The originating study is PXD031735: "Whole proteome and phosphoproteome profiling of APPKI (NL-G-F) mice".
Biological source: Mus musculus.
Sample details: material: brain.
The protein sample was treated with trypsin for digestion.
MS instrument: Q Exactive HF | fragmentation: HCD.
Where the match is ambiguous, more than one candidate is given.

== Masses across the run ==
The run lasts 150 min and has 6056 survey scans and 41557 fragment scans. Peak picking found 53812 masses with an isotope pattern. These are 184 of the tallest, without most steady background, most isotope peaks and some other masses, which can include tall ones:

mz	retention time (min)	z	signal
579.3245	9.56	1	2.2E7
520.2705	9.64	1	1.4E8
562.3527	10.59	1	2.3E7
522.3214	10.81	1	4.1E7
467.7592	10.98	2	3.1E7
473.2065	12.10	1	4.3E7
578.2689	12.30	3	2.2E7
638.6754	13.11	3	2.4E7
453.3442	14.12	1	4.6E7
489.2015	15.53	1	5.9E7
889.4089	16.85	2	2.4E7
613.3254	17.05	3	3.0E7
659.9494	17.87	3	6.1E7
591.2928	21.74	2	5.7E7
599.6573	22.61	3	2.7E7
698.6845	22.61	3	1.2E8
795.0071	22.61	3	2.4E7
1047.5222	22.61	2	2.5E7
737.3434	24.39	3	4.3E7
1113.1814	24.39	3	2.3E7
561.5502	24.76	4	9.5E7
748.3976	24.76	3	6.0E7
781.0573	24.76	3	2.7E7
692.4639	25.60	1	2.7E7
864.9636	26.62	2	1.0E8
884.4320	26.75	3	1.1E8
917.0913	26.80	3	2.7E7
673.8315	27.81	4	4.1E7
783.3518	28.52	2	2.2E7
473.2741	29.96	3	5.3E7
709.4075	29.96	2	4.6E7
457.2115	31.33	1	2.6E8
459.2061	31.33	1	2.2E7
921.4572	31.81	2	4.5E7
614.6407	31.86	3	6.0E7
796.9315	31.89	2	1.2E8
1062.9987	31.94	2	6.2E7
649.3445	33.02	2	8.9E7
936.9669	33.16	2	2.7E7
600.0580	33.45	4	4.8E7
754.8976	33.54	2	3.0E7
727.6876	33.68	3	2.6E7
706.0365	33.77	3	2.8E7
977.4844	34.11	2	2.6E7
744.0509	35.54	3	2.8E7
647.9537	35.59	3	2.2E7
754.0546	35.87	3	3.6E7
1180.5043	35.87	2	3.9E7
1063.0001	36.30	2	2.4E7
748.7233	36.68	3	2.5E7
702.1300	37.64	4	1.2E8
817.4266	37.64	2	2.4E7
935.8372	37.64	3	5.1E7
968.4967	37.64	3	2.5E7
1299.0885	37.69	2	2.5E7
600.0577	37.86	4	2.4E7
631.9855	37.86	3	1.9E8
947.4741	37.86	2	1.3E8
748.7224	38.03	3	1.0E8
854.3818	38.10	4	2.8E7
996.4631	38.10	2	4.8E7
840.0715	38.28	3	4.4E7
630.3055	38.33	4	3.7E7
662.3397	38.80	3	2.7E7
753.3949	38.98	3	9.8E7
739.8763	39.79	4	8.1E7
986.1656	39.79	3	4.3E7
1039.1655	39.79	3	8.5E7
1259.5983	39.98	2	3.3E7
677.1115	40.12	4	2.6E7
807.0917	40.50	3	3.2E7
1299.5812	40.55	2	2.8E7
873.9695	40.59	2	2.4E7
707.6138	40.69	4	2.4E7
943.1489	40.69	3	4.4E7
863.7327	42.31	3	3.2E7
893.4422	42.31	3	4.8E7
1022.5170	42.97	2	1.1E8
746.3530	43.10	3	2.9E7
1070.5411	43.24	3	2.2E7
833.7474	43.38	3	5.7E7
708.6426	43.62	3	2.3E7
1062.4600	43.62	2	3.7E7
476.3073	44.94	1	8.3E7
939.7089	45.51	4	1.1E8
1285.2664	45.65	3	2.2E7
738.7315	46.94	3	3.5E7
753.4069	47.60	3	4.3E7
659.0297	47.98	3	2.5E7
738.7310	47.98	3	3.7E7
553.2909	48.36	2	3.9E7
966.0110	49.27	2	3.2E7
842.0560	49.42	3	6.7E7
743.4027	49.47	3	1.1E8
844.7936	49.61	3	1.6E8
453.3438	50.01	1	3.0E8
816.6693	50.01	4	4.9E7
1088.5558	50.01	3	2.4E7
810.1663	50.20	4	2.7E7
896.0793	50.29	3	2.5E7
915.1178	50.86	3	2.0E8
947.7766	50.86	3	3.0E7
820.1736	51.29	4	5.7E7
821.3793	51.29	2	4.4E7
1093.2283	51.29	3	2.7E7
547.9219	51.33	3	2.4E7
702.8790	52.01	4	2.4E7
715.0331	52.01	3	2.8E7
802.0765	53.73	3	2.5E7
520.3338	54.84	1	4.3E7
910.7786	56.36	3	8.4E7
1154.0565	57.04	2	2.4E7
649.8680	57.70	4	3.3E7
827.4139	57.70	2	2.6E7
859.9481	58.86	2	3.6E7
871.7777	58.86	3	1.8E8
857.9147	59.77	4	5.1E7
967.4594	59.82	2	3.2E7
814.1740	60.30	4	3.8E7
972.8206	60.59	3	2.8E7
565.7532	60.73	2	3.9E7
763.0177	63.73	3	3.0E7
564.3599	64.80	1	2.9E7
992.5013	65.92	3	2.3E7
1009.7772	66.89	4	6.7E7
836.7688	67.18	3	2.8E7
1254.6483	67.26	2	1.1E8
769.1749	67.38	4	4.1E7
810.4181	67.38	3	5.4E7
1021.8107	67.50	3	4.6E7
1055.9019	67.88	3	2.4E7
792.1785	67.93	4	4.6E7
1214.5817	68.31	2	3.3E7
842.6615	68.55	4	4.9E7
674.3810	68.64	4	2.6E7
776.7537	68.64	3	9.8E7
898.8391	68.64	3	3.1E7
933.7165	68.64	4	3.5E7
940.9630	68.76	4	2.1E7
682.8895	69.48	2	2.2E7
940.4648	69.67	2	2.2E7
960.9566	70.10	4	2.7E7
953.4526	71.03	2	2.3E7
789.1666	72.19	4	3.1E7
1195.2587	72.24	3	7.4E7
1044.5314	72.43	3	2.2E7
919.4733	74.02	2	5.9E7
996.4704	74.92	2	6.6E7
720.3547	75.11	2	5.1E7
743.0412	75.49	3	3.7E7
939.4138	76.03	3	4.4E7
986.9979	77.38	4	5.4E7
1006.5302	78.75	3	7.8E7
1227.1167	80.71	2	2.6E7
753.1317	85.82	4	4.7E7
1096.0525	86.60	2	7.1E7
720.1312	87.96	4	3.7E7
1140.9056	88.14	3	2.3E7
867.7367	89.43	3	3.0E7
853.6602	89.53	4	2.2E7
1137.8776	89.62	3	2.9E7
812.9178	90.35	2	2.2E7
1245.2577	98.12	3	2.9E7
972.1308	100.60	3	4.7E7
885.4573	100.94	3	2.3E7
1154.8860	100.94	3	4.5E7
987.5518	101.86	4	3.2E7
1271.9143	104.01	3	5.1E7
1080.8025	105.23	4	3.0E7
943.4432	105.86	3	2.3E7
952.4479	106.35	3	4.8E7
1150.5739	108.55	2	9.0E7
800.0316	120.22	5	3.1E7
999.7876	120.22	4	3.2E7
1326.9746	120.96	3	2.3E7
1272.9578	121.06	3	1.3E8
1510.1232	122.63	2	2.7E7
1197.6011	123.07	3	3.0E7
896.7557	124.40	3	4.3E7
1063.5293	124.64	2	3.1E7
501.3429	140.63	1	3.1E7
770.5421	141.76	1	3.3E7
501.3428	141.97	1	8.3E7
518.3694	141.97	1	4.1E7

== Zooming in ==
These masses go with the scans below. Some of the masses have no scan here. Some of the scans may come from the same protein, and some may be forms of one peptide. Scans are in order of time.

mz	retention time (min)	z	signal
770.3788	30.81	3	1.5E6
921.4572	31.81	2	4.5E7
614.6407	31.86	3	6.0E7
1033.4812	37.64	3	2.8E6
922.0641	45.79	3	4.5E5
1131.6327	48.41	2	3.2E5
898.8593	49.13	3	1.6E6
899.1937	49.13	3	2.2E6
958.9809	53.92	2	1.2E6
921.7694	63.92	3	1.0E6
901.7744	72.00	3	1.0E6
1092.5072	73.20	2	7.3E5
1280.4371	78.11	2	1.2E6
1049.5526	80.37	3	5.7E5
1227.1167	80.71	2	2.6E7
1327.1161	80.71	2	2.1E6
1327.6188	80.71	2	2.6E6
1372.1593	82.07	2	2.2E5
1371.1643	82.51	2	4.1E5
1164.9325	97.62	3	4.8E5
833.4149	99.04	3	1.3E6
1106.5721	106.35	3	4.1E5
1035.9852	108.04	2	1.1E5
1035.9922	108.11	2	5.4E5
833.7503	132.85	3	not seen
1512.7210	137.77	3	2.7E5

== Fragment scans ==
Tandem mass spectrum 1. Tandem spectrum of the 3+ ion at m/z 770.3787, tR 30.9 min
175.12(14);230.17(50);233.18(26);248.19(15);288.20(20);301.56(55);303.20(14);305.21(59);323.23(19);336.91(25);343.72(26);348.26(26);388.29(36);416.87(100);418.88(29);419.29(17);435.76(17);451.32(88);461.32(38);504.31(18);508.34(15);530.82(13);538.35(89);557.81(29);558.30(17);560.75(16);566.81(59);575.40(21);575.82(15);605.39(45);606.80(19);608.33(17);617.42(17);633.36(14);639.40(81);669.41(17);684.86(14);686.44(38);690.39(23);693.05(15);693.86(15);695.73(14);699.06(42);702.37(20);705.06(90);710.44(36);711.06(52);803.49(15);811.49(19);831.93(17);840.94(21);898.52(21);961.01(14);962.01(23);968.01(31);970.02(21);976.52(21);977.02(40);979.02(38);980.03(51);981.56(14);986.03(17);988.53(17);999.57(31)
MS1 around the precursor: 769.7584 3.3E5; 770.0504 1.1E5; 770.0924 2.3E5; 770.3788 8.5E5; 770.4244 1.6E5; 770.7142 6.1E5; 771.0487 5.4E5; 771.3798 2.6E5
Rank 1: [+304.2071]-RRS[+79.9663]PSFDT[+79.9663]STATSK[+304.2071] - 50%; else [+304.2071]-RRS[+79.9663]PSFDTS[+79.9663]TATSK[+304.2071] - 40%
The site of the modification is ambiguous.
Source protein: Protein dispatched homolog 2 (Disp2, Q8CIP5)
Assignments (top candidate):
cleaved tag 305.21
b(3)-H3PO4++ 343.72
b(5)-H3PO4++ 435.76
y(1) 451.32
b(1) 461.32
y(2) 538.35
b(7)-H3PO4++ 566.81
b(7)-H2O++ 606.80
b(2) 617.42
y(3) 639.40
b(3)-H3PO4 686.44
y(4) 710.44
y(5) 811.49
y(6) 898.52
y(7)-H3PO4 981.56

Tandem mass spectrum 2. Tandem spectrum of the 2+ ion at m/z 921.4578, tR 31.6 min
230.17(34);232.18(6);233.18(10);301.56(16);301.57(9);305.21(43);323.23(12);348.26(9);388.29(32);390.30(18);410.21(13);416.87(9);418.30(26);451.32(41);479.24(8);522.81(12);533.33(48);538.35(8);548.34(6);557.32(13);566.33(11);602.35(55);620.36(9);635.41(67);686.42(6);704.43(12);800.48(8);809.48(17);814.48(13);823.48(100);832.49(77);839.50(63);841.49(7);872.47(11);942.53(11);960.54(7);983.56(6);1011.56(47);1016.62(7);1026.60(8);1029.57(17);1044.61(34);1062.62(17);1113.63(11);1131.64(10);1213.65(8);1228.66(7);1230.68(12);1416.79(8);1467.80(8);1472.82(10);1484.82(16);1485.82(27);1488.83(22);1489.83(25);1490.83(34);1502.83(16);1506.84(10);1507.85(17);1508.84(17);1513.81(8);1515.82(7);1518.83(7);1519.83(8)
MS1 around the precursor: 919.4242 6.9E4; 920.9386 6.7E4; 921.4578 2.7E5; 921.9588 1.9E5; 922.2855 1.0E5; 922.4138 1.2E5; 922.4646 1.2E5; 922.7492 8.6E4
Rank 1: [+304.2071]-LDS[+79.9663]PSRS[+79.9663]PSK[+304.2071] - 95%
Source protein: Phospholipid transfer protein C2CD2L (C2cd2l, Q80X80)
Assignments:
cleaved tag 305.21
a(1) 390.30
b(1) 418.30
y(1) 451.32
y(7)-H3PO4++ 522.81
b(2) 533.33
y(2) 538.35
b(3)-H3PO4 602.35
y(3) 635.41
y(4)-H3PO4 704.43
prec-H3PO4++ 872.47
b(6)-H3PO4 942.53
y(7)-H3PO4 1044.61

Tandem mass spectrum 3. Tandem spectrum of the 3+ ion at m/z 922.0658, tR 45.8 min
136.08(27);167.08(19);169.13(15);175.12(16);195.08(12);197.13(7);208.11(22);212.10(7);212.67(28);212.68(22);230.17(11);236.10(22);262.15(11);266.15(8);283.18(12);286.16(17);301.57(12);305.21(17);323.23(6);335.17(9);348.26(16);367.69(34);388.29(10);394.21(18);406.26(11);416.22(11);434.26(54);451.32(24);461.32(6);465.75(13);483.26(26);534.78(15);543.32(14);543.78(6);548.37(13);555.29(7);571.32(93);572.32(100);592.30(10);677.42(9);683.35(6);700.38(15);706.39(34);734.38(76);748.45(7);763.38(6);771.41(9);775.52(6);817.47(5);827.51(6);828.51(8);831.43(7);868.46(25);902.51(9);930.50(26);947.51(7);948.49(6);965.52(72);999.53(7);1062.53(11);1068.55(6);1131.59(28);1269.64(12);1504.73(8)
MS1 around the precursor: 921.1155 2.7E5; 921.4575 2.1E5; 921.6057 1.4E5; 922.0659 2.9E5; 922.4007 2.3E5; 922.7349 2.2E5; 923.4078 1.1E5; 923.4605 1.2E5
Rank 1: [+304.2071]-EHYPVSS[+79.9663]PSS[+79.9663]PS[+79.9663]PPAQPGGVSR - 70%; else [+304.2071]-EHYPVS[+79.9663]SPSS[+79.9663]PS[+79.9663]PPAQPGGVSR - 10%; else [+304.2071]-EHYPVSS[+79.9663]PS[+79.9663]SPS[+79.9663]PPAQPGGVSR - 10%
The site of the modification is ambiguous.
Source protein: Ankyrin repeat domain-containing protein 17 (Ankrd17, Q99NH0)
Assignments (top candidate):
imm. Y 136.08
internal PV-CO 169.13
y(1) 175.12
internal PV 197.13
internal PGG 212.10
y(2) 262.15
internal PPA 266.15
b(2)++ 286.16
cleaved tag 305.21
b(3)++ 367.69
internal PPAQ 394.21
a(1) 406.26
b(4)++ 416.22
b(1) 434.26
b(5)++ 465.75
y(10)++ 483.26
a(2) 543.32
b(7)-H3PO4++ 543.78
y(6)-NH3 555.29
b(2) 571.32
y(6) 572.32
y(7)-NH3 683.35
y(7) 700.38
a(3) 706.39
b(3) 734.38
y(8) 771.41
b(4) 831.43
y(9) 868.46
a(5) 902.51
b(5) 930.50
y(10)-H2O 947.51
y(10)-NH3 948.49
y(10) 965.52
b(6)-H2O 999.53
y(12)-H3PO4 1131.59

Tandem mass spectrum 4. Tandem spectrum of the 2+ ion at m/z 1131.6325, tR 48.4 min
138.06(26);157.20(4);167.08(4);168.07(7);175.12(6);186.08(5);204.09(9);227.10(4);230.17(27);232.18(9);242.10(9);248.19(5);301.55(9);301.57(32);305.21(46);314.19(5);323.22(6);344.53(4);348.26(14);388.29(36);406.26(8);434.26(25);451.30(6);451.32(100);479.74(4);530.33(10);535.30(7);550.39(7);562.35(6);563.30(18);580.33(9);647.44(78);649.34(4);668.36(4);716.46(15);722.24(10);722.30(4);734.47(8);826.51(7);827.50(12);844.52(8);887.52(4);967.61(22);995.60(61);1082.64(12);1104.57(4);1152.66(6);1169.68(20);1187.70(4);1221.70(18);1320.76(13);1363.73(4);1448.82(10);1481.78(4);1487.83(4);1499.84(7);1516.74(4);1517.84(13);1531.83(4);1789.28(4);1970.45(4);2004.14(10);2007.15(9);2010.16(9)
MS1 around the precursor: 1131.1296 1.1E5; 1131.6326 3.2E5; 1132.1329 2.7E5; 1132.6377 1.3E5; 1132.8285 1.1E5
Rank 1: [+304.2071]-EEK[+304.2071]PEVQS[+79.9663]PVK[+304.2071] - 99%
Source protein: (E3-independent) E2 ubiquitin-conjugating enzyme UBE2O (Ube2o, Q6ZPJ3)
Assignments:
internal PE 227.10
cleaved tag 305.21
a(1) 406.26
b(1) 434.26
y(1) 451.32
a(2) 535.30
y(2) 550.39
internal EK[+304.2071] 562.35
b(2) 563.30
y(3) 647.44
y(4)-H3PO4 716.46
y(5)-H3PO4 844.52
a(3) 967.61
b(3) 995.60
prec-H3PO4++ 1082.64
y(8)-H3PO4 1169.68
b(5) 1221.70
b(6) 1320.76
b(7) 1448.82
b(8)-H3PO4 1517.84

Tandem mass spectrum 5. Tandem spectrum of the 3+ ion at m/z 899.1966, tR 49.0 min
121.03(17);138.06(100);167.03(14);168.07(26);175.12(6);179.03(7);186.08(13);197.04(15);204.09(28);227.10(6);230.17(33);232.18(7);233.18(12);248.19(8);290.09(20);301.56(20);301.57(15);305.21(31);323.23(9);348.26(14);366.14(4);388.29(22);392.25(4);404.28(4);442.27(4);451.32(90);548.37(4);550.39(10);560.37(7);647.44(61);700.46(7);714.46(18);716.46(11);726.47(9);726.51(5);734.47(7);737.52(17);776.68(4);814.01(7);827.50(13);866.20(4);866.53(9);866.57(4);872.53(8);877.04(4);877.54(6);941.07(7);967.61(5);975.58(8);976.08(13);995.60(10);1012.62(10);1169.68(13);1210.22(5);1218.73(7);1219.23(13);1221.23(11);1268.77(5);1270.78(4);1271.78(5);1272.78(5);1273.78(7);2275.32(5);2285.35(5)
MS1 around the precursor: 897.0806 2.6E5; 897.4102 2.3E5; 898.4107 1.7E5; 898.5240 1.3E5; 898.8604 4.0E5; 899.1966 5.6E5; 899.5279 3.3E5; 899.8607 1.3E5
Rank 1: [+304.2071]-K[+304.2071]EEK[+304.2071]PEVQS[+79.9663]PVK[+304.2071] as its M+1 isotope - 99%
Source protein: (E3-independent) E2 ubiquitin-conjugating enzyme UBE2O (Ube2o, Q6ZPJ3)
Assignments:
cleaved tag 305.21
y(1) 451.32
y(2) 550.39
y(3) 647.44
b(4)++ 714.46
y(4)-H3PO4 716.46
b(1) 737.52
b(6)++ 827.50
prec-H3PO4+++ 866.20
prec-H3PO4+++ isotope 866.53
b(2) 866.57
b(7)++ 877.04
b(7)++ isotope 877.54
b(8)++ 941.07
a(3) 967.61
b(9)-H3PO4++ 975.58
b(9)-H3PO4++ isotope 976.08
b(3) 995.60
y(8)-H3PO4 1169.68

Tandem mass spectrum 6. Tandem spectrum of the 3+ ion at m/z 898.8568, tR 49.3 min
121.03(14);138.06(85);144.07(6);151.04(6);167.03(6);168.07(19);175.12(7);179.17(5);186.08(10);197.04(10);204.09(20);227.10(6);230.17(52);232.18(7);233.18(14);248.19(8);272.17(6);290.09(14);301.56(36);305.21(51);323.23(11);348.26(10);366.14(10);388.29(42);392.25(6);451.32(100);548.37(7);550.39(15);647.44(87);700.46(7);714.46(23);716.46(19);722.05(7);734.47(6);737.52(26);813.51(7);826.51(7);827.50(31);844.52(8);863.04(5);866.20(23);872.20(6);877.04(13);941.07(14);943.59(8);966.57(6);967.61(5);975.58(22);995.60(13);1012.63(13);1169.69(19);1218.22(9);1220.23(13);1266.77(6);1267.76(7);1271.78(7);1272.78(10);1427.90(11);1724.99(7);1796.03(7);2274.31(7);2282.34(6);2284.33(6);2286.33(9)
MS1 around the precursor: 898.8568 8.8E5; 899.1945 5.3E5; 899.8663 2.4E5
Compared with scan 4, this peptide measures about 432.30 Da heavier. Recurring here: scan 4's y(1), y(2) and y(3). Moved by the same mass: scan 4's b(2) to 995.60 (b(3) here), b(3) to 1427.90 (b(4) here).
Rank 1: [+304.2071]-K[+304.2071]EEK[+304.2071]PEVQS[+79.9663]PVK[+304.2071] - 99%
Source protein: (E3-independent) E2 ubiquitin-conjugating enzyme UBE2O (Ube2o, Q6ZPJ3)
Assignments:
internal PE 227.10
cleaved tag 305.21
y(1) 451.32
y(2) 550.39
y(3) 647.44
b(4)++ 714.46
y(4)-H3PO4 716.46
b(1) 737.52
b(6)++ 827.50
y(5)-H3PO4 844.52
prec-H3PO4+++ 866.20
b(7)++ 877.04
b(8)++ 941.07
y(6)-H3PO4 943.59
a(3) 967.61
b(9)-H3PO4++ 975.58
b(3) 995.60
y(8)-H3PO4 1169.69
b(4) 1427.90

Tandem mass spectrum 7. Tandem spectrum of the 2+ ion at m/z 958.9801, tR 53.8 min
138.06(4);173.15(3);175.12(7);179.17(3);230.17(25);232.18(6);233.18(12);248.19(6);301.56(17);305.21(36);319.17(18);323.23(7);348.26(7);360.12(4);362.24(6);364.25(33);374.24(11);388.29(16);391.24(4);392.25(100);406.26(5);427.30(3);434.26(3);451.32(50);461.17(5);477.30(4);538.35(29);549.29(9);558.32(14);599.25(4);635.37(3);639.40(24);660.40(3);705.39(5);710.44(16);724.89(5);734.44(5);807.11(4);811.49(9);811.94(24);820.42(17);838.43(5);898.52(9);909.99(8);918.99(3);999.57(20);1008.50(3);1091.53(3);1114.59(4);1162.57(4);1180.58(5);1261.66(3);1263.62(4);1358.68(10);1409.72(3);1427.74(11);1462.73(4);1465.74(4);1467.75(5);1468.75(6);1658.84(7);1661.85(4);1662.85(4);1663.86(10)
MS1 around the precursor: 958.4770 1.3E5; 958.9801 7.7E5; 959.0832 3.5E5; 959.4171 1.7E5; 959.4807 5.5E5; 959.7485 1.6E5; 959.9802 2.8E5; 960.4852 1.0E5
Rank 1: [+304.2071]-SPS[+79.9663]FDTSTATSK[+304.2071] - 95%
Source protein: Protein dispatched homolog 2 (Disp2, Q8CIP5)
Assignments:
cleaved tag 305.21
a(1) 364.25
b(1) 392.25
y(1) 451.32
y(2) 538.35
y(8)-NH3++ 549.29
b(3)-H3PO4 558.32
y(3) 639.40
b(4)-H3PO4 705.39
y(4) 710.44
y(5) 811.49
b(5)-H3PO4 820.42
y(6) 898.52
prec-H3PO4++ 909.99
y(7) 999.57
b(7)-H3PO4 1008.50
y(8) 1114.59
b(9)-H3PO4 1180.58
y(9) 1261.66
y(11)-H3PO4 1427.74

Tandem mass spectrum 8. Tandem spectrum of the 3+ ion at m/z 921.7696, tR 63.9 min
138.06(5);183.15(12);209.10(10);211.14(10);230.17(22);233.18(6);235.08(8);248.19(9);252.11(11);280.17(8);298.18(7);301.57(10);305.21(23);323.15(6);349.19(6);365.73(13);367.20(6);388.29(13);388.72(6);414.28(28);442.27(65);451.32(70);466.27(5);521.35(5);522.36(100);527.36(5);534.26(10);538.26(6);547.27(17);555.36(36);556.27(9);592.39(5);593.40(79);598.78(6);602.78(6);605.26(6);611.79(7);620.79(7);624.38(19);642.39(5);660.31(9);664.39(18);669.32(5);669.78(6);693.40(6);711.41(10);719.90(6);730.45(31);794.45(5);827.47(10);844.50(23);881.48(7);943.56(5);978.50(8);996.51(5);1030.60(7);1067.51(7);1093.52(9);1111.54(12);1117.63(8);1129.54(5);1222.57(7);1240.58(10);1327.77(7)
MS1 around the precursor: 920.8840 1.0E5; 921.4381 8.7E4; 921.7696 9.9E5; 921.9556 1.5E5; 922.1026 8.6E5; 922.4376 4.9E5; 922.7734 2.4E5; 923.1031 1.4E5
Rank 1: [+304.2071]-HLSS[+79.9663]TS[+79.9663]DDEPLSSVNHAAK[+304.2071] - 45%; else [+304.2071]-HLSS[+79.9663]T[+79.9663]SDDEPLSSVNHAAK[+304.2071] - 25%; else [+304.2071]-HLSST[+79.9663]S[+79.9663]DDEPLSSVNHAAK[+304.2071] - 20%
The site of the modification is ambiguous.
Source protein: Cap-specific mRNA (nucleoside-2'-O-)-methyltransferase 1 (Cmtr1, Q9DBC3)
Assignments (top candidate):
internal PL-CO 183.15
internal HA 209.10
internal PL 211.14
internal NH 252.11
internal PLS-H2O 280.17
internal PLS 298.18
cleaved tag 305.21
internal NHA 323.15
y(4)++ 365.73
a(1) 414.28
b(1) 442.27
y(1) 451.32
y(2) 522.36
a(2) 527.36
b(2) 555.36
y(3) 593.40
b(8)-H3PO4++ 605.26
b(3)-H2O 624.38
b(3) 642.39
y(10)++ 664.39
b(9)-H3PO4++ 669.78
b(4)-H3PO4 711.41
y(11)-H2O++ 719.90
y(4) 730.45
y(5)-NH3 827.47
y(5) 844.50
y(6) 943.56
y(7) 1030.60
y(8) 1117.63
y(10) 1327.77

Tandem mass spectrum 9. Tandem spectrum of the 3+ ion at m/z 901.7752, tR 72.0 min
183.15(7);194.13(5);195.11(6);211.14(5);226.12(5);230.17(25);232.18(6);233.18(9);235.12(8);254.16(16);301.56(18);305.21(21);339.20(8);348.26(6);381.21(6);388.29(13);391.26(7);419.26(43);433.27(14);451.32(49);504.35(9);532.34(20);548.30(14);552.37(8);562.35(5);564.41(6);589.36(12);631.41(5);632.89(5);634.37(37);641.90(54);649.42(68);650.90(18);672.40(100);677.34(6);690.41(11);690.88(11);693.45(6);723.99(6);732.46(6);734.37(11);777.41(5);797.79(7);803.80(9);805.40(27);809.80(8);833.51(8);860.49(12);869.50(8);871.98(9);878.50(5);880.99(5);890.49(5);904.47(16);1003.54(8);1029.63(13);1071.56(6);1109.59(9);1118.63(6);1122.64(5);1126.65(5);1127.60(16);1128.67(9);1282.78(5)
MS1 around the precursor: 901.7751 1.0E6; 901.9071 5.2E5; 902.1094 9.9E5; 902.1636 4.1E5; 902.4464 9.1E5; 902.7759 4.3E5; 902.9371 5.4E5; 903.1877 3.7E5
Rank 1: [+304.2071]-NLGTPTS[+79.9663]ST[+79.9663]PRPSIT[+79.9663]PTK[+304.2071] - 25%; else [+304.2071]-NLGT[+79.9663]PTSST[+79.9663]PRPSIT[+79.9663]PTK[+304.2071] - 20%; else [+304.2071]-NLGTPT[+79.9663]SST[+79.9663]PRPSIT[+79.9663]PTK[+304.2071] - 20%; else [+304.2071]-NLGTPTSS[+79.9663]T[+79.9663]PRPSIT[+79.9663]PTK[+304.2071] - 10%
The site of the modification is ambiguous.
Source protein: Phospholipid transfer protein C2CD2L (C2cd2l, Q80X80), if the peptide is right
Assignments (top candidate):
internal PR 254.16
cleaved tag 305.21
a(1) 391.26
b(1) 419.26
y(1) 451.32
a(2) 504.35
b(2) 532.34
y(2) 552.37
b(3) 589.36
y(3)-H2O 631.41
y(9)-H3PO4++ 641.90
y(3) 649.42
b(4)-H2O 672.40
b(4) 690.41
y(9)++ 690.88
y(4)-H3PO4 732.46
y(7)-H3PO4 1029.63
y(7)-H2O 1109.59
y(7) 1127.60
y(9)-H3PO4 1282.78

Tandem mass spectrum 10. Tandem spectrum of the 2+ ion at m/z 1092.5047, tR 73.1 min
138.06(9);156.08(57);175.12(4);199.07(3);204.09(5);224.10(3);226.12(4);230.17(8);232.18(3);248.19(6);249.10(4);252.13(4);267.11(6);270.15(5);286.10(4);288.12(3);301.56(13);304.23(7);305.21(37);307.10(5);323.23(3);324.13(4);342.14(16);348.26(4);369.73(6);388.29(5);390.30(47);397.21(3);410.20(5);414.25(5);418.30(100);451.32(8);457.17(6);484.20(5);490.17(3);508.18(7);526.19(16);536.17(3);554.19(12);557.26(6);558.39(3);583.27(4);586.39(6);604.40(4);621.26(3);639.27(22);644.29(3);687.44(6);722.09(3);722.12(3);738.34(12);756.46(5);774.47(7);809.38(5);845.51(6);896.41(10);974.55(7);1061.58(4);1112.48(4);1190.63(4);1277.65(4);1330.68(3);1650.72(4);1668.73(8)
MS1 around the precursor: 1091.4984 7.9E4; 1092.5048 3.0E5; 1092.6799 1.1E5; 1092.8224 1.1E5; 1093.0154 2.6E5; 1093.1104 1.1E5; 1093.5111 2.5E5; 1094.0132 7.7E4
Rank 1: [+304.2071]-LPATSAESESAVIS[+79.9663]DGEH - 99%
Source protein: Hydroxymethylglutaryl-coenzyme A synthase C-terminal domain-containing protein (Hmgcs1, Q3UJQ2)
Assignments:
y(1) 156.08
internal PAT-H2O 252.13
y(2)-H2O 267.11
internal PAT 270.15
internal SAE 288.12
cleaved tag 305.21
y(3)-H2O 324.13
y(3) 342.14
a(1) 390.30
b(1) 418.30
y(4) 457.17
y(5)-H3PO4 526.19
internal PATSAE 557.26
a(3) 558.39
b(3) 586.39
y(12)-H3PO4++ 621.26
y(6)-H3PO4 639.27
b(4) 687.44
y(7)-H3PO4 738.34
b(5)-H2O 756.46
b(5) 774.47
y(8)-H3PO4 809.38
b(6) 845.51
y(9)-H3PO4 896.41
b(7) 974.55
b(8) 1061.58
y(11)-H3PO4 1112.48
b(9) 1190.63
b(10) 1277.65
b(11)-H2O 1330.68
y(17)-H3PO4 1668.73

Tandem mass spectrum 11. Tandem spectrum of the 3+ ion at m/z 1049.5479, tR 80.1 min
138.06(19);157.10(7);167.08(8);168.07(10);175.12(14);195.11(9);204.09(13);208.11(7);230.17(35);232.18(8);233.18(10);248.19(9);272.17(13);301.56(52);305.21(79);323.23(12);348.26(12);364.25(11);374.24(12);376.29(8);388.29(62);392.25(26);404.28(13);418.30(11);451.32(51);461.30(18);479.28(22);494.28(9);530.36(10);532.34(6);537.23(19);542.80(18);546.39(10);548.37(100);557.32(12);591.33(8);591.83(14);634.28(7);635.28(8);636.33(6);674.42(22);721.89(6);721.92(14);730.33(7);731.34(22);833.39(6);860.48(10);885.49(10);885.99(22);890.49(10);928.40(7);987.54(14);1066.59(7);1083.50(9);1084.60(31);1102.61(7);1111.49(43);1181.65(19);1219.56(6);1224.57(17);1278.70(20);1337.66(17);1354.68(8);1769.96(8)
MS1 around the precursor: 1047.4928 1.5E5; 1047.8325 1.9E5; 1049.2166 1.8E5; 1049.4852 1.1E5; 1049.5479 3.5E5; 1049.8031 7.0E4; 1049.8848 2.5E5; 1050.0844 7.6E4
Rank 1: [+304.2071]-SSPC[+58.0055]STGEILK[+304.2071]PPPPSEGS[+79.9663]PK[+304.2071] as its M+1 isotope - 90%
Source protein: Calmodulin-regulated spectrin-associated protein 3 (Camsap3, Q80VC9)
Assignments:
internal PP 195.11
cleaved tag 305.21
a(1) 364.25
b(1) 392.25
y(1) 451.32
b(2) 479.28
y(7)-H3PO4++ 494.28
y(2)-H2O 530.36
y(8)-H3PO4++ 542.80
internal LK[+304.2071] 546.39
y(2) 548.37
y(9)-H3PO4++ 591.33
y(9)-H3PO4++ isotope 591.83
y(4)-H3PO4 674.42
b(11)++ 885.49
b(11)++ isotope 885.99
y(6)-H3PO4 890.49
y(7)-H3PO4 987.54
a(8) 1083.50
y(8)-H3PO4 1084.60
b(8) 1111.49
y(9)-H3PO4 1181.65
b(9) 1224.57
y(10)-H3PO4 1278.70
b(10) 1337.66
b(11) 1769.96

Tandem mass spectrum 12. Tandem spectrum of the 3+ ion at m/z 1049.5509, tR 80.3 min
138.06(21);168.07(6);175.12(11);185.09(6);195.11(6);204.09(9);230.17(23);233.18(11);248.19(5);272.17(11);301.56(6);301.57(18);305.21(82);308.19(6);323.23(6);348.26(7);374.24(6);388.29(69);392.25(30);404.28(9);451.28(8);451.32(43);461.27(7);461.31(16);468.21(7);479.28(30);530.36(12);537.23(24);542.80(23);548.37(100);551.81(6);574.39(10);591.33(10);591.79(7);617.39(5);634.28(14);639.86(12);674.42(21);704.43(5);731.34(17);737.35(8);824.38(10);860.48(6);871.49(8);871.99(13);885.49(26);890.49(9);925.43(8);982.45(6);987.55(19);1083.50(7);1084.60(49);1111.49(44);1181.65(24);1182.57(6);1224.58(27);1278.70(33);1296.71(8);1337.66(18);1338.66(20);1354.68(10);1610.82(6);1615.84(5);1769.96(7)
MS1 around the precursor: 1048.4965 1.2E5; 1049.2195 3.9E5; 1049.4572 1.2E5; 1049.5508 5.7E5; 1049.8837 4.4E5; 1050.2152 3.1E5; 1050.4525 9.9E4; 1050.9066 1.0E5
Rank 1: [+304.2071]-SSPC[+58.0055]STGEILK[+304.2071]PPPPSEGS[+79.9663]PK[+304.2071] as its M+1 isotope - 90%
Source protein: Calmodulin-regulated spectrin-associated protein 3 (Camsap3, Q80VC9)
Assignments:
internal SP 185.09
internal PP 195.11
cleaved tag 305.21
b(1) 392.25
a(2) 451.28
y(1) 451.32
b(2)-H2O 461.27
internal PPSEG 468.21
b(2) 479.28
y(2)-H2O 530.36
y(8)-H3PO4++ 542.80
y(2) 548.37
y(9)-H3PO4++ 591.33
y(8)++ 591.79
y(3)-H3PO4 617.39
y(10)-H3PO4++ 639.86
y(4)-H3PO4 674.42
b(4) 737.35
b(5) 824.38
b(11)++ 885.49
y(6)-H3PO4 890.49
b(6) 925.43
b(7) 982.45
y(7)-H3PO4 987.55
a(8) 1083.50
y(8)-H3PO4 1084.60
b(8) 1111.49
y(9)-H3PO4 1181.65
y(8) 1182.57
b(9) 1224.58
y(10)-H3PO4 1278.70
b(10) 1337.66
b(10) isotope 1338.66
b(11) 1769.96

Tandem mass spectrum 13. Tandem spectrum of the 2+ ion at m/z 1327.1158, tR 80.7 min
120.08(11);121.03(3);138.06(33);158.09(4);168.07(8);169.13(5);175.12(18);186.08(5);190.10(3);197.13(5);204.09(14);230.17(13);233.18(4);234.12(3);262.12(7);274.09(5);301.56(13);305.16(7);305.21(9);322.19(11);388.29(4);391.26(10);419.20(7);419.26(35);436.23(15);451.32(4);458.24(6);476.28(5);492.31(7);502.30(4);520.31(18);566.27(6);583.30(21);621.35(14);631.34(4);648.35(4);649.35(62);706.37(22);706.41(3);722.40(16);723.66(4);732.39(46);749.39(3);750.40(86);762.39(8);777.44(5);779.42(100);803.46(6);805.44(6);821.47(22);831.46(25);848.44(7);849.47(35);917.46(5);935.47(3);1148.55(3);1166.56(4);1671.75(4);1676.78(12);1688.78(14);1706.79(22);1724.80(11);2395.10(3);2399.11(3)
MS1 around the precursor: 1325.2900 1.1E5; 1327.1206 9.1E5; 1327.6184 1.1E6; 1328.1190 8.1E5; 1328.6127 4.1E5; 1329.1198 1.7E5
Rank 1: [+304.2071]-NTETVPSQNNSGSSS[+79.9663]PVFNFR - 95%
Source protein: Calmodulin-regulated spectrin-associated protein 3 (Camsap3, Q80VC9)
Assignments:
imm. F 120.08
y(1)-NH3 158.09
internal VP-CO 169.13
y(1) 175.12
internal VP 197.13
internal FN-CO 234.12
internal FN 262.12
y(2)-NH3 305.16
cleaved tag 305.21
y(2) 322.19
a(1) 391.26
y(3)-NH3 419.20
b(1) 419.26
y(3) 436.23
internal PVFN 458.24
a(2) 492.31
b(2)-H2O 502.30
b(2) 520.31
y(4)-NH3 566.27
y(4) 583.30
a(3) 621.35
b(3)-H2O 631.34
b(3) 649.35
a(4) 722.40
b(4)-H2O 732.39
b(4) 750.40
y(6)-NH3 762.39
y(6) 779.42
a(5) 821.47
b(5)-H2O 831.46
y(7)-H3PO4 848.44
b(5) 849.47
y(8)-H3PO4 935.47
y(11)-H3PO4 1166.56
y(16)-H3PO4 1706.79

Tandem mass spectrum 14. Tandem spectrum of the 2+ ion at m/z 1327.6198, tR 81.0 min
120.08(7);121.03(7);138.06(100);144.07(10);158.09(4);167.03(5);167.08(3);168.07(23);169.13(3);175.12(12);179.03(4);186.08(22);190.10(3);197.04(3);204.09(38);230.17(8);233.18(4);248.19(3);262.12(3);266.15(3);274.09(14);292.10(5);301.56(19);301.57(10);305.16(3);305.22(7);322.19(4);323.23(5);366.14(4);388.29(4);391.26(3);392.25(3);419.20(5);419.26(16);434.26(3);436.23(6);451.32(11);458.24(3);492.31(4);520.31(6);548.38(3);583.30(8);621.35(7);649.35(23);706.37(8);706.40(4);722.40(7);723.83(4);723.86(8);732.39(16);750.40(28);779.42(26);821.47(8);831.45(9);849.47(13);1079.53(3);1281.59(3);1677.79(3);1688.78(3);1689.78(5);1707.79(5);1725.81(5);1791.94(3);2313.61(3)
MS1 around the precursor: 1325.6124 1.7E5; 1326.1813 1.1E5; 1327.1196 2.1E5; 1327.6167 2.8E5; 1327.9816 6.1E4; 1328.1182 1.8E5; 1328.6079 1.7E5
Rank 1: [+304.2071]-NTETVPSQNNSGSSS[+79.9663]PVFNFR as its M+1 isotope - 50%; else [+304.2071]-NTETVPSQNN[+0.9840]SGSSS[+79.9663]PVFNFR - 10%; else [+304.2071]-NTETVPS[+79.9663]QNNSGSSSPVFNFR as its M+1 isotope - 10%; else [+304.2071]-NTETVPSQNNSGSS[+79.9663]SPVFNFR as its M+1 isotope - 10%
Source protein: Calmodulin-regulated spectrin-associated protein 3 (Camsap3, Q80VC9)
Assignments (top candidate):
imm. F 120.08
y(1)-NH3 158.09
y(1) 175.12
y(2)-NH3 305.16
cleaved tag 305.22
y(2) 322.19
a(1) 391.26
y(3)-NH3 419.20
b(1) 419.26
y(3) 436.23
internal PVFN 458.24
a(2) 492.31
b(2) 520.31
y(4) 583.30
a(3) 621.35
b(3) 649.35
a(4) 722.40
b(4)-H2O 732.39
b(4) 750.40
y(6) 779.42
a(5) 821.47
b(5)-H2O 831.45
b(5) 849.47
y(10)-H3PO4 1079.53

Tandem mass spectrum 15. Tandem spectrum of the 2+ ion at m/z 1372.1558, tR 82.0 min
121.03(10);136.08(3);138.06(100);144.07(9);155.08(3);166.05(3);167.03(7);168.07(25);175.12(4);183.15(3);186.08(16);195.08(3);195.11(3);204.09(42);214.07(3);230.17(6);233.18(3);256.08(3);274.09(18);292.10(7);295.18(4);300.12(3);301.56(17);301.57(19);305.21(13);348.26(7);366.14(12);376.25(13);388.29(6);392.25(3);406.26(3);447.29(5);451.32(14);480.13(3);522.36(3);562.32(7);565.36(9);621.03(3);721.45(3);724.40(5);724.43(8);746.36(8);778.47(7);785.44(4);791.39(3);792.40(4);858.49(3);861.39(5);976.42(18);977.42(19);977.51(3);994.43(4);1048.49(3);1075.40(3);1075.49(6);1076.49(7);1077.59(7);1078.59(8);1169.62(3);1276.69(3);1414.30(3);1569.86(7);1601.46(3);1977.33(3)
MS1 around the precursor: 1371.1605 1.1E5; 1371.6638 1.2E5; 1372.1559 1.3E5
Rank 1: [+304.2071]-AADS[+79.9663]DDDVPPVPTPSDGGVNK[+304.2071] as its M+2 isotope - 75%; else [+304.2071]-AADSDDDVPPVPT[+79.9663]PSDGGVNK[+304.2071] as its M+2 isotope - 10%
The site of the modification is ambiguous.
Source protein: Target of EGR1 protein 1 (Toe1, Q9D2E2)
Assignments (top candidate):
cleaved tag 305.21
a(1) 348.26
b(1) 376.25
b(2) 447.29
y(1) 451.32
b(3) 562.32
y(2) 565.36
y(4) 721.45
b(5)-H3PO4 746.36
y(5) 778.47
b(6)-H3PO4 861.39
b(7)-H3PO4 976.42
b(7)-H3PO4 isotope 977.42
b(8)-H3PO4 1075.49
b(8)-H3PO4 isotope 1076.49
y(8) 1077.59
y(8) isotope 1078.59

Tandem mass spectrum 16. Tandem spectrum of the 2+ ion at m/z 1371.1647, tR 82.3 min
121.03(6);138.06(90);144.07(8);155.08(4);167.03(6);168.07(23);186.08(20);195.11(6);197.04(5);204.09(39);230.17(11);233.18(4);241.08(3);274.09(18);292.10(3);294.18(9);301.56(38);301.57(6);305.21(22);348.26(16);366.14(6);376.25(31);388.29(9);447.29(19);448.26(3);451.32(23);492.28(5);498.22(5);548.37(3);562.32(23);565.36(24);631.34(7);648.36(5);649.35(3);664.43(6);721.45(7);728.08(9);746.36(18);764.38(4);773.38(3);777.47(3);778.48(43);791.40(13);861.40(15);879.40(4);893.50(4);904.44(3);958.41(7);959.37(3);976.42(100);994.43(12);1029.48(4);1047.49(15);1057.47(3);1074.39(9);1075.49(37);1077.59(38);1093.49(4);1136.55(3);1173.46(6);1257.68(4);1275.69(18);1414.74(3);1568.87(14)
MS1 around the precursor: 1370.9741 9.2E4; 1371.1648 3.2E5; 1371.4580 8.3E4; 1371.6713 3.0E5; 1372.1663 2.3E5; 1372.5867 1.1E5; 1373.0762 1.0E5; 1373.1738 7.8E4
Rank 1: [+304.2071]-AADS[+79.9663]DDDVPPVPTPSDGGVNK[+304.2071] - 99%
Source protein: Target of EGR1 protein 1 (Toe1, Q9D2E2)
Assignments:
internal PP 195.11
internal VPP 294.18
cleaved tag 305.21
a(1) 348.26
b(1) 376.25
b(2) 447.29
y(1) 451.32
internal PPVPT 492.28
internal PTPSD 498.22
b(3) 562.32
y(2) 565.36
b(4)-H3PO4 631.34
y(3) 664.43
y(4) 721.45
b(5)-H3PO4 746.36
y(5) 778.48
b(6)-H3PO4 861.40
y(6) 893.50
b(6) 959.37
b(7)-H3PO4 976.42
b(7) 1074.39
b(8)-H3PO4 1075.49
y(8) 1077.59
b(8) 1173.46
y(10)-H2O 1257.68
y(10) 1275.69
y(13) 1568.87

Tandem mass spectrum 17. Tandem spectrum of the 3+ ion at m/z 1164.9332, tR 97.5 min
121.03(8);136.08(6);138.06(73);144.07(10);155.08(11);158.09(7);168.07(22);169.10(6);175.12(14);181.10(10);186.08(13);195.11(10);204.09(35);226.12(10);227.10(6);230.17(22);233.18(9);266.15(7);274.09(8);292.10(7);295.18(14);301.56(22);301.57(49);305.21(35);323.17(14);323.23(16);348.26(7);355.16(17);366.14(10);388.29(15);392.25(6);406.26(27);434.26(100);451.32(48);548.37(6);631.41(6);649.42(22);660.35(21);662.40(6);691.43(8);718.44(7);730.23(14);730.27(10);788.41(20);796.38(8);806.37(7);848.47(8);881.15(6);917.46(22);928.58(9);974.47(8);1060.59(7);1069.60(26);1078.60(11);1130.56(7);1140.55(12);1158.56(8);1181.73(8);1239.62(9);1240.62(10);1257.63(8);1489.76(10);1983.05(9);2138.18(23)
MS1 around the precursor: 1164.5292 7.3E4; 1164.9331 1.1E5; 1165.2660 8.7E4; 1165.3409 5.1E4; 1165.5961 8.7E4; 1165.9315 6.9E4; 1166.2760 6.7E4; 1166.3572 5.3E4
Rank 1: [+304.2071]-EPEQEGPSVPGEGSTVESLPRPLS[+79.9663]PTK[+304.2071] - 98%
Source protein: Apoptosis-stimulating of p53 protein 1 (Ppp1r13b, Q62415)
Assignments:
cleaved tag 305.21
internal PEQ 355.16
a(1) 406.26
b(1) 434.26
y(1) 451.32
y(3)-H2O 631.41
y(3) 649.42
b(3) 660.35
y(10)-H3PO4++ 691.43
y(4)-H3PO4 718.44
b(4) 788.41
b(5) 917.46
y(6)-H3PO4 928.58
b(6) 974.47
y(18)-H3PO4++ 1069.60
a(8) 1130.56
b(8)-H2O 1140.55
b(8) 1158.56
y(8)-H3PO4 1181.73
b(9)-H2O 1239.62
b(9)-H2O isotope 1240.62
b(9) 1257.63
y(18)-H3PO4 2138.18

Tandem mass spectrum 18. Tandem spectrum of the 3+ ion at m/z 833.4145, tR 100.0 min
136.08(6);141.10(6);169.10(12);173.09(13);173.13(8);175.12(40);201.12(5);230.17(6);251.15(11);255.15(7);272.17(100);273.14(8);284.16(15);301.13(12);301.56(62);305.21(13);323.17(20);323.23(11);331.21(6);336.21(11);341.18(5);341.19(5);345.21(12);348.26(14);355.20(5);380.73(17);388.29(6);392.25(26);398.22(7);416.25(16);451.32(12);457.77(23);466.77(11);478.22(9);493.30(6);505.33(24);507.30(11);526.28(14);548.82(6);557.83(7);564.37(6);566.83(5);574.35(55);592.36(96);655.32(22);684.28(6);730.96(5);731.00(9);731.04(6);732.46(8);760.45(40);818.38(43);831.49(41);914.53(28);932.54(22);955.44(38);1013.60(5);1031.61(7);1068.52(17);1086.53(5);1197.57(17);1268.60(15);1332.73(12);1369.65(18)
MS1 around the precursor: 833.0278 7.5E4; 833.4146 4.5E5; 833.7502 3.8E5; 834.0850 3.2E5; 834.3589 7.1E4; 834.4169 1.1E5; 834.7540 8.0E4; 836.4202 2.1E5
Rank 1: [+304.2071]-SLSPAATVTAELHYEQGS[+79.9663]PR - 99%
Source protein: Phospholipid transfer protein C2CD2L (C2cd2l, Q80X80)
Assignments:
imm. Y 136.08
internal PA-CO 141.10
internal PA 169.10
internal AT 173.09
internal LS-CO 173.13
y(1) 175.12
internal LS 201.12
internal LH 251.15
y(2)-NH3 255.15
y(2) 272.17
internal HY-CO 273.14
internal HY 301.13
cleaved tag 305.21
internal PAAT 341.18
y(3)-H3PO4 341.19
b(1) 392.25
y(4)-H3PO4 398.22
y(8)-H3PO4++ 478.22
b(2) 505.33
y(5)-H3PO4 526.28
a(3) 564.37
b(3)-H2O 574.35
b(3) 592.36
y(6)-H3PO4 655.32
a(5) 732.46
b(5) 760.45
y(7)-H3PO4 818.38
b(6) 831.49
b(7)-H2O 914.53
b(7) 932.54
y(8)-H3PO4 955.44
b(8)-H2O 1013.60
b(8) 1031.61
y(9)-H3PO4 1068.52
y(10)-H3PO4 1197.57
y(11)-H3PO4 1268.60
b(11) 1332.73
y(12)-H3PO4 1369.65

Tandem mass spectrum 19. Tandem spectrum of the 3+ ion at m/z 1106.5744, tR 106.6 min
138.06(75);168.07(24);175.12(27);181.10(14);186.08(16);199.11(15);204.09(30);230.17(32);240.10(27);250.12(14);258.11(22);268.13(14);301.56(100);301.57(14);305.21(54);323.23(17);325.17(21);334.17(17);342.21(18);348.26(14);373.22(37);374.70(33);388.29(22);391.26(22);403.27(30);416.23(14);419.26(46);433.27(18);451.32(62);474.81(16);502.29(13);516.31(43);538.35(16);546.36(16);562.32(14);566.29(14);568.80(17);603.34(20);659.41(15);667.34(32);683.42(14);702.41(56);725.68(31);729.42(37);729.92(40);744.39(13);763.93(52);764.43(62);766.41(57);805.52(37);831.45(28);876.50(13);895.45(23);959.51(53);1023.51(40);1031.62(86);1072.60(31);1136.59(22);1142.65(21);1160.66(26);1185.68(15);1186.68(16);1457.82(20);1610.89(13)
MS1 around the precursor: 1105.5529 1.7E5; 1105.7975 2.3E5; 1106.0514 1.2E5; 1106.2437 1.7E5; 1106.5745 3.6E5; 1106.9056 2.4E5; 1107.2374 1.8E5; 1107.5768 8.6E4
Rank 1: [+304.2071]-NM[+15.9949]TVEQLLTGSPTS[+79.9663]PTVEPEK[+304.2071]PTR as its M+1 isotope - 75%; else [+304.2071]-NM[+15.9949]TVEQLLTGS[+79.9663]PTSPTVEPEK[+304.2071]PTR as its M+1 isotope - 15%
The site of the modification is ambiguous.
Source protein: (E3-independent) E2 ubiquitin-conjugating enzyme UBE2O (Ube2o, Q6ZPJ3)
Assignments (top candidate):
y(1) 175.12
cleaved tag 305.21
y(3) 373.22
a(1) 391.26
y(4)++ 403.27
b(1) 419.26
b(2)-CH4SO 502.29
y(6)++ 516.31
b(2) 566.29
b(3)-CH4SO 603.34
internal PEK[+304.2071] 659.41
b(3) 667.34
b(4)-CH4SO 702.41
y(10)++ 729.42
y(10)++ isotope 729.92
y(11)-H3PO4++ 763.93
y(11)-H3PO4++ isotope 764.43
b(4) 766.41
y(4) 805.52
b(5)-CH4SO 831.45
b(5) 895.45
b(6)-CH4SO 959.51
b(6) 1023.51
y(6) 1031.62
b(7)-CH4SO 1072.60
b(7) 1136.59
y(7)-H2O 1142.65
y(7) 1160.66
b(8)-CH4SO 1185.68
b(8)-CH4SO isotope 1186.68
y(10) 1457.82

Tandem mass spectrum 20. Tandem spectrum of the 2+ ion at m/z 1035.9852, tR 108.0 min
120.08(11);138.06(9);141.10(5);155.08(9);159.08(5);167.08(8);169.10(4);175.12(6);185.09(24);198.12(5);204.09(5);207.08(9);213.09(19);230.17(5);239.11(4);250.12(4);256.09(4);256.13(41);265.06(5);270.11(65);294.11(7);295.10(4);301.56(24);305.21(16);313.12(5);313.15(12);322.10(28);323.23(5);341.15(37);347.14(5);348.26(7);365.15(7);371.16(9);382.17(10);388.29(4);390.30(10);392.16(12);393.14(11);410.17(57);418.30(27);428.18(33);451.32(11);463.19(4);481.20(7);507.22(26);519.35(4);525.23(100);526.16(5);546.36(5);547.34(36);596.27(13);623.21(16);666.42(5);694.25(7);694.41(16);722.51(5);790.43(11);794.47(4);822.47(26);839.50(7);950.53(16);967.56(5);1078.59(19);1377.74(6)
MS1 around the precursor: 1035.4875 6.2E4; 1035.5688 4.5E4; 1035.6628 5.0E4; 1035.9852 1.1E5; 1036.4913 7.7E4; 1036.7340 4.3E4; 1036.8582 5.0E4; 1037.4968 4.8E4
Rank 1: [+304.2071]-LEFQQQLGEAPGDAS[+79.9663]P - 90%
Source protein: Bublin coiled-coil protein (Bbln, P58686)
Assignments:
imm. F 120.08
internal AP-CO 141.10
internal PG 155.08
internal AP 169.10
y(2)-H3PO4 185.09
y(3)-H3PO4 256.13
y(2)-H2O 265.06
internal PGD 270.11
cleaved tag 305.21
internal APGD 341.15
y(4)-H3PO4 371.16
a(1) 390.30
b(1) 418.30
y(5)-H3PO4 428.18
a(2) 519.35
y(6)-H3PO4 525.23
y(5) 526.16
b(2) 547.34
y(7)-H3PO4 596.27
y(6) 623.21
a(3) 666.42
y(7) 694.25
b(3) 694.41
a(4) 794.47
b(4) 822.47
b(5) 950.53
b(6) 1078.59
b(9) 1377.74

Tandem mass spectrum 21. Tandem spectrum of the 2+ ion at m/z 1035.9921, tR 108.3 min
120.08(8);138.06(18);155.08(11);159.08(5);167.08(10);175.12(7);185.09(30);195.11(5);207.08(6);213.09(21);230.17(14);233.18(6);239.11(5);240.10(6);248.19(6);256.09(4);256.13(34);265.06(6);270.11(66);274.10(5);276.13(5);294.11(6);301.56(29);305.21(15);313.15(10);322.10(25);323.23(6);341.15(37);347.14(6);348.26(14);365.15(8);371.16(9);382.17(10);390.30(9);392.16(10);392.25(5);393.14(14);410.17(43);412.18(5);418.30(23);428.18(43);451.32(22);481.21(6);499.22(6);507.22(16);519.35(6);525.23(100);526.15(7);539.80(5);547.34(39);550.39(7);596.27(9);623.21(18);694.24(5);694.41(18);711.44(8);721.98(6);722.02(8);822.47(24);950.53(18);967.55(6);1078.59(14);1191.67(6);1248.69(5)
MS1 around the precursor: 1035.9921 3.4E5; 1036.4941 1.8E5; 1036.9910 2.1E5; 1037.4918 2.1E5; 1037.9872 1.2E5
The same precursor as scan 20 and at about the same time. Recurring here: that scan's b(2), b(3), b(4), b(5), b(6), y(5), y(6) and y(7).
Rank 1: [+304.2071]-LEFQQQLGEAPGDAS[+79.9663]P - 99%
Source protein: Bublin coiled-coil protein (Bbln, P58686)
Assignments:
imm. F 120.08
internal PG 155.08
y(2)-H3PO4 185.09
y(3)-H3PO4 256.13
y(2)-H2O 265.06
internal PGD 270.11
internal FQ 276.13
cleaved tag 305.21
internal APGD 341.15
y(4)-H3PO4 371.16
a(1) 390.30
b(1) 418.30
y(5)-H3PO4 428.18
a(2) 519.35
y(6)-H3PO4 525.23
y(5) 526.15
b(2) 547.34
y(7)-H3PO4 596.27
y(6) 623.21
y(7) 694.24
b(3) 694.41
b(4) 822.47
b(5) 950.53
b(6) 1078.59
b(7) 1191.67
b(8) 1248.69

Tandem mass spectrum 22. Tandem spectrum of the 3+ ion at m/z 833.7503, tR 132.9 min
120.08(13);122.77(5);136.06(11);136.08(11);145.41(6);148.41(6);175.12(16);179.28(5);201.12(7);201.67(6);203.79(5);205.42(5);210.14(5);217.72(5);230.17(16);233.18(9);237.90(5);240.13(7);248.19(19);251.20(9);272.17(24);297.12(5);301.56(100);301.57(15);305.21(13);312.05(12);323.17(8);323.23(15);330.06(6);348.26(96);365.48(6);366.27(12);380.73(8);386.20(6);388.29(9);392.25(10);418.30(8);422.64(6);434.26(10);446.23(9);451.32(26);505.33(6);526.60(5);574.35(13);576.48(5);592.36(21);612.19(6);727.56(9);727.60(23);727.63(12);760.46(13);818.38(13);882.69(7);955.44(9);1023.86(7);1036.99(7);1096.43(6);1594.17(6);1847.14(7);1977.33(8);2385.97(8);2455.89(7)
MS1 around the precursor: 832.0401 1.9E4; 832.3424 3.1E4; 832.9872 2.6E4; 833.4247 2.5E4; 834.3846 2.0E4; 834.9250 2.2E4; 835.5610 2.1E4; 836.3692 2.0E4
Rank 1: [+304.2071]-SLSPAATVTAELHYEQGS[+79.9663]PR as its M+1 isotope - 85%
Source protein: Phospholipid transfer protein C2CD2L (C2cd2l, Q80X80)
Assignments:
imm. Y 136.08
y(1) 175.12
y(2) 272.17
cleaved tag 305.21
b(1) 392.25
b(2) 505.33
b(3)-H2O 574.35
b(3) 592.36
b(5) 760.46
y(7)-H3PO4 818.38
y(8)-H3PO4 955.44

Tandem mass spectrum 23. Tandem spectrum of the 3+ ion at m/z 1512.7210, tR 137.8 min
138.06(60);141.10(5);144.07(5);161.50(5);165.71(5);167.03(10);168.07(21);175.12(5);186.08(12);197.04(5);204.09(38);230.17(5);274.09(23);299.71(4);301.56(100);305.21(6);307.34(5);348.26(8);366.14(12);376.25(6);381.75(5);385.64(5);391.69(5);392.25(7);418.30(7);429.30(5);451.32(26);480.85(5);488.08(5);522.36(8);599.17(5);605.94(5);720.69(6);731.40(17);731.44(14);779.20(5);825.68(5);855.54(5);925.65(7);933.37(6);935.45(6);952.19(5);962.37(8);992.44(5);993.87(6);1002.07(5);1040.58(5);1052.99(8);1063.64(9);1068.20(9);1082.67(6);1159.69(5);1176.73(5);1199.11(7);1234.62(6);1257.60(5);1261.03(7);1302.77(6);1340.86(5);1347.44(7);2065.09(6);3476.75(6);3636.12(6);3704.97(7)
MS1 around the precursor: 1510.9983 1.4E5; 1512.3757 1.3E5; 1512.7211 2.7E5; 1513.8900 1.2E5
Rank 1: none found

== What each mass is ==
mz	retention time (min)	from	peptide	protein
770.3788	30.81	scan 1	[+304.2071]-RRS[+79.9663]PSFDT[+79.9663]STATSK[+304.2071] (site uncertain)	Disp2
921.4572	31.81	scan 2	[+304.2071]-LDS[+79.9663]PSRS[+79.9663]PSK[+304.2071]	C2cd2l
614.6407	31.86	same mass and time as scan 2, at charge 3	[+304.2071]-LDS[+79.9663]PSRS[+79.9663]PSK[+304.2071]	C2cd2l
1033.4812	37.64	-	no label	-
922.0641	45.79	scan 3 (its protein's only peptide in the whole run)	[+304.2071]-EHYPVSS[+79.9663]PSS[+79.9663]PS[+79.9663]PPAQPGGVSR (site uncertain)	Ankrd17 (rests on one peptide)
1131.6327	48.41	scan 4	[+304.2071]-EEK[+304.2071]PEVQS[+79.9663]PVK[+304.2071]	Ube2o
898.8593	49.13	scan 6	[+304.2071]-K[+304.2071]EEK[+304.2071]PEVQS[+79.9663]PVK[+304.2071]	Ube2o
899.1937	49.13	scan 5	[+304.2071]-K[+304.2071]EEK[+304.2071]PEVQS[+79.9663]PVK[+304.2071] as its M+1 isotope	Ube2o
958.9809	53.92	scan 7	[+304.2071]-SPS[+79.9663]FDTSTATSK[+304.2071]	Disp2
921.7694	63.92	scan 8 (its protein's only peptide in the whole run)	[+304.2071]-HLSS[+79.9663]TS[+79.9663]DDEPLSSVNHAAK[+304.2071] (site uncertain)	Cmtr1 (rests on one peptide)
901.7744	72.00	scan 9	[+304.2071]-NLGTPTS[+79.9663]ST[+79.9663]PRPSIT[+79.9663]PTK[+304.2071] (only a guess)	C2cd2l, if the peptide is right
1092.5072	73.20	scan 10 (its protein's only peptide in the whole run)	[+304.2071]-LPATSAESESAVIS[+79.9663]DGEH	Hmgcs1 (rests on one peptide)
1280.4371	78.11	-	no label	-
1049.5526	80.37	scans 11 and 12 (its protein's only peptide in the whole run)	[+304.2071]-SSPC[+58.0055]STGEILK[+304.2071]PPPPSEGS[+79.9663]PK[+304.2071] as its M+1 isotope	Camsap3 (rests on one peptide)
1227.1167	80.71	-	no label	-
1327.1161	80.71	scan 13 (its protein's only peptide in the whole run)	[+304.2071]-NTETVPSQNNSGSSS[+79.9663]PVFNFR	Camsap3 (rests on one peptide)
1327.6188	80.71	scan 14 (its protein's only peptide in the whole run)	[+304.2071]-NTETVPSQNNSGSSS[+79.9663]PVFNFR as its M+1 isotope (modification uncertain)	Camsap3 (rests on one peptide)
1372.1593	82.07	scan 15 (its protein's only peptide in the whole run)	[+304.2071]-AADS[+79.9663]DDDVPPVPTPSDGGVNK[+304.2071] as its M+2 isotope (site uncertain)	Toe1 (rests on one peptide)
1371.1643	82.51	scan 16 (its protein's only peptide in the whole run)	[+304.2071]-AADS[+79.9663]DDDVPPVPTPSDGGVNK[+304.2071]	Toe1 (rests on one peptide)
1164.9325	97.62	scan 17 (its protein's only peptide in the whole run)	[+304.2071]-EPEQEGPSVPGEGSTVESLPRPLS[+79.9663]PTK[+304.2071]	Ppp1r13b (rests on one peptide)
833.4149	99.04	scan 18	[+304.2071]-SLSPAATVTAELHYEQGS[+79.9663]PR	C2cd2l
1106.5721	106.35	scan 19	[+304.2071]-NM[+15.9949]TVEQLLTGSPTS[+79.9663]PTVEPEK[+304.2071]PTR as its M+1 isotope (site uncertain)	Ube2o
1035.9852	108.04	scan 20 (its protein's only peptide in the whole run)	[+304.2071]-LEFQQQLGEAPGDAS[+79.9663]P	Bbln (rests on one peptide)
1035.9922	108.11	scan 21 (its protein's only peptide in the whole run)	[+304.2071]-LEFQQQLGEAPGDAS[+79.9663]P	Bbln (rests on one peptide)
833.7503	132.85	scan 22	[+304.2071]-SLSPAATVTAELHYEQGS[+79.9663]PR as its M+1 isotope	C2cd2l
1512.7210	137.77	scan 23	no label	-

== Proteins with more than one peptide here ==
- Scans 1 and 7: 2 peptides of Protein dispatched homolog 2 (Disp2, Q8CIP5). These scans cover residues 1117-1130 of its 1345 residues.
- Scans 2, 18 and 22: 2 peptides of Phospholipid transfer protein C2CD2L (C2cd2l, Q80X80). These scans cover residues 394-413 and 462-471 of its 706 residues. Scan 9 may belong here too.
- Scans 4, 5, 6 and 19: 3 peptides of (E3-independent) E2 ubiquitin-conjugating enzyme UBE2O (Ube2o, Q6ZPJ3). These scans cover residues 823-846 and 885-896 of its 1288 residues.
- Scans 11, 12, 13 and 14: 2 peptides of Calmodulin-regulated spectrin-associated protein 3 (Camsap3, Q80VC9). These scans cover residues 337-357 and 530-550 of its 1252 residues.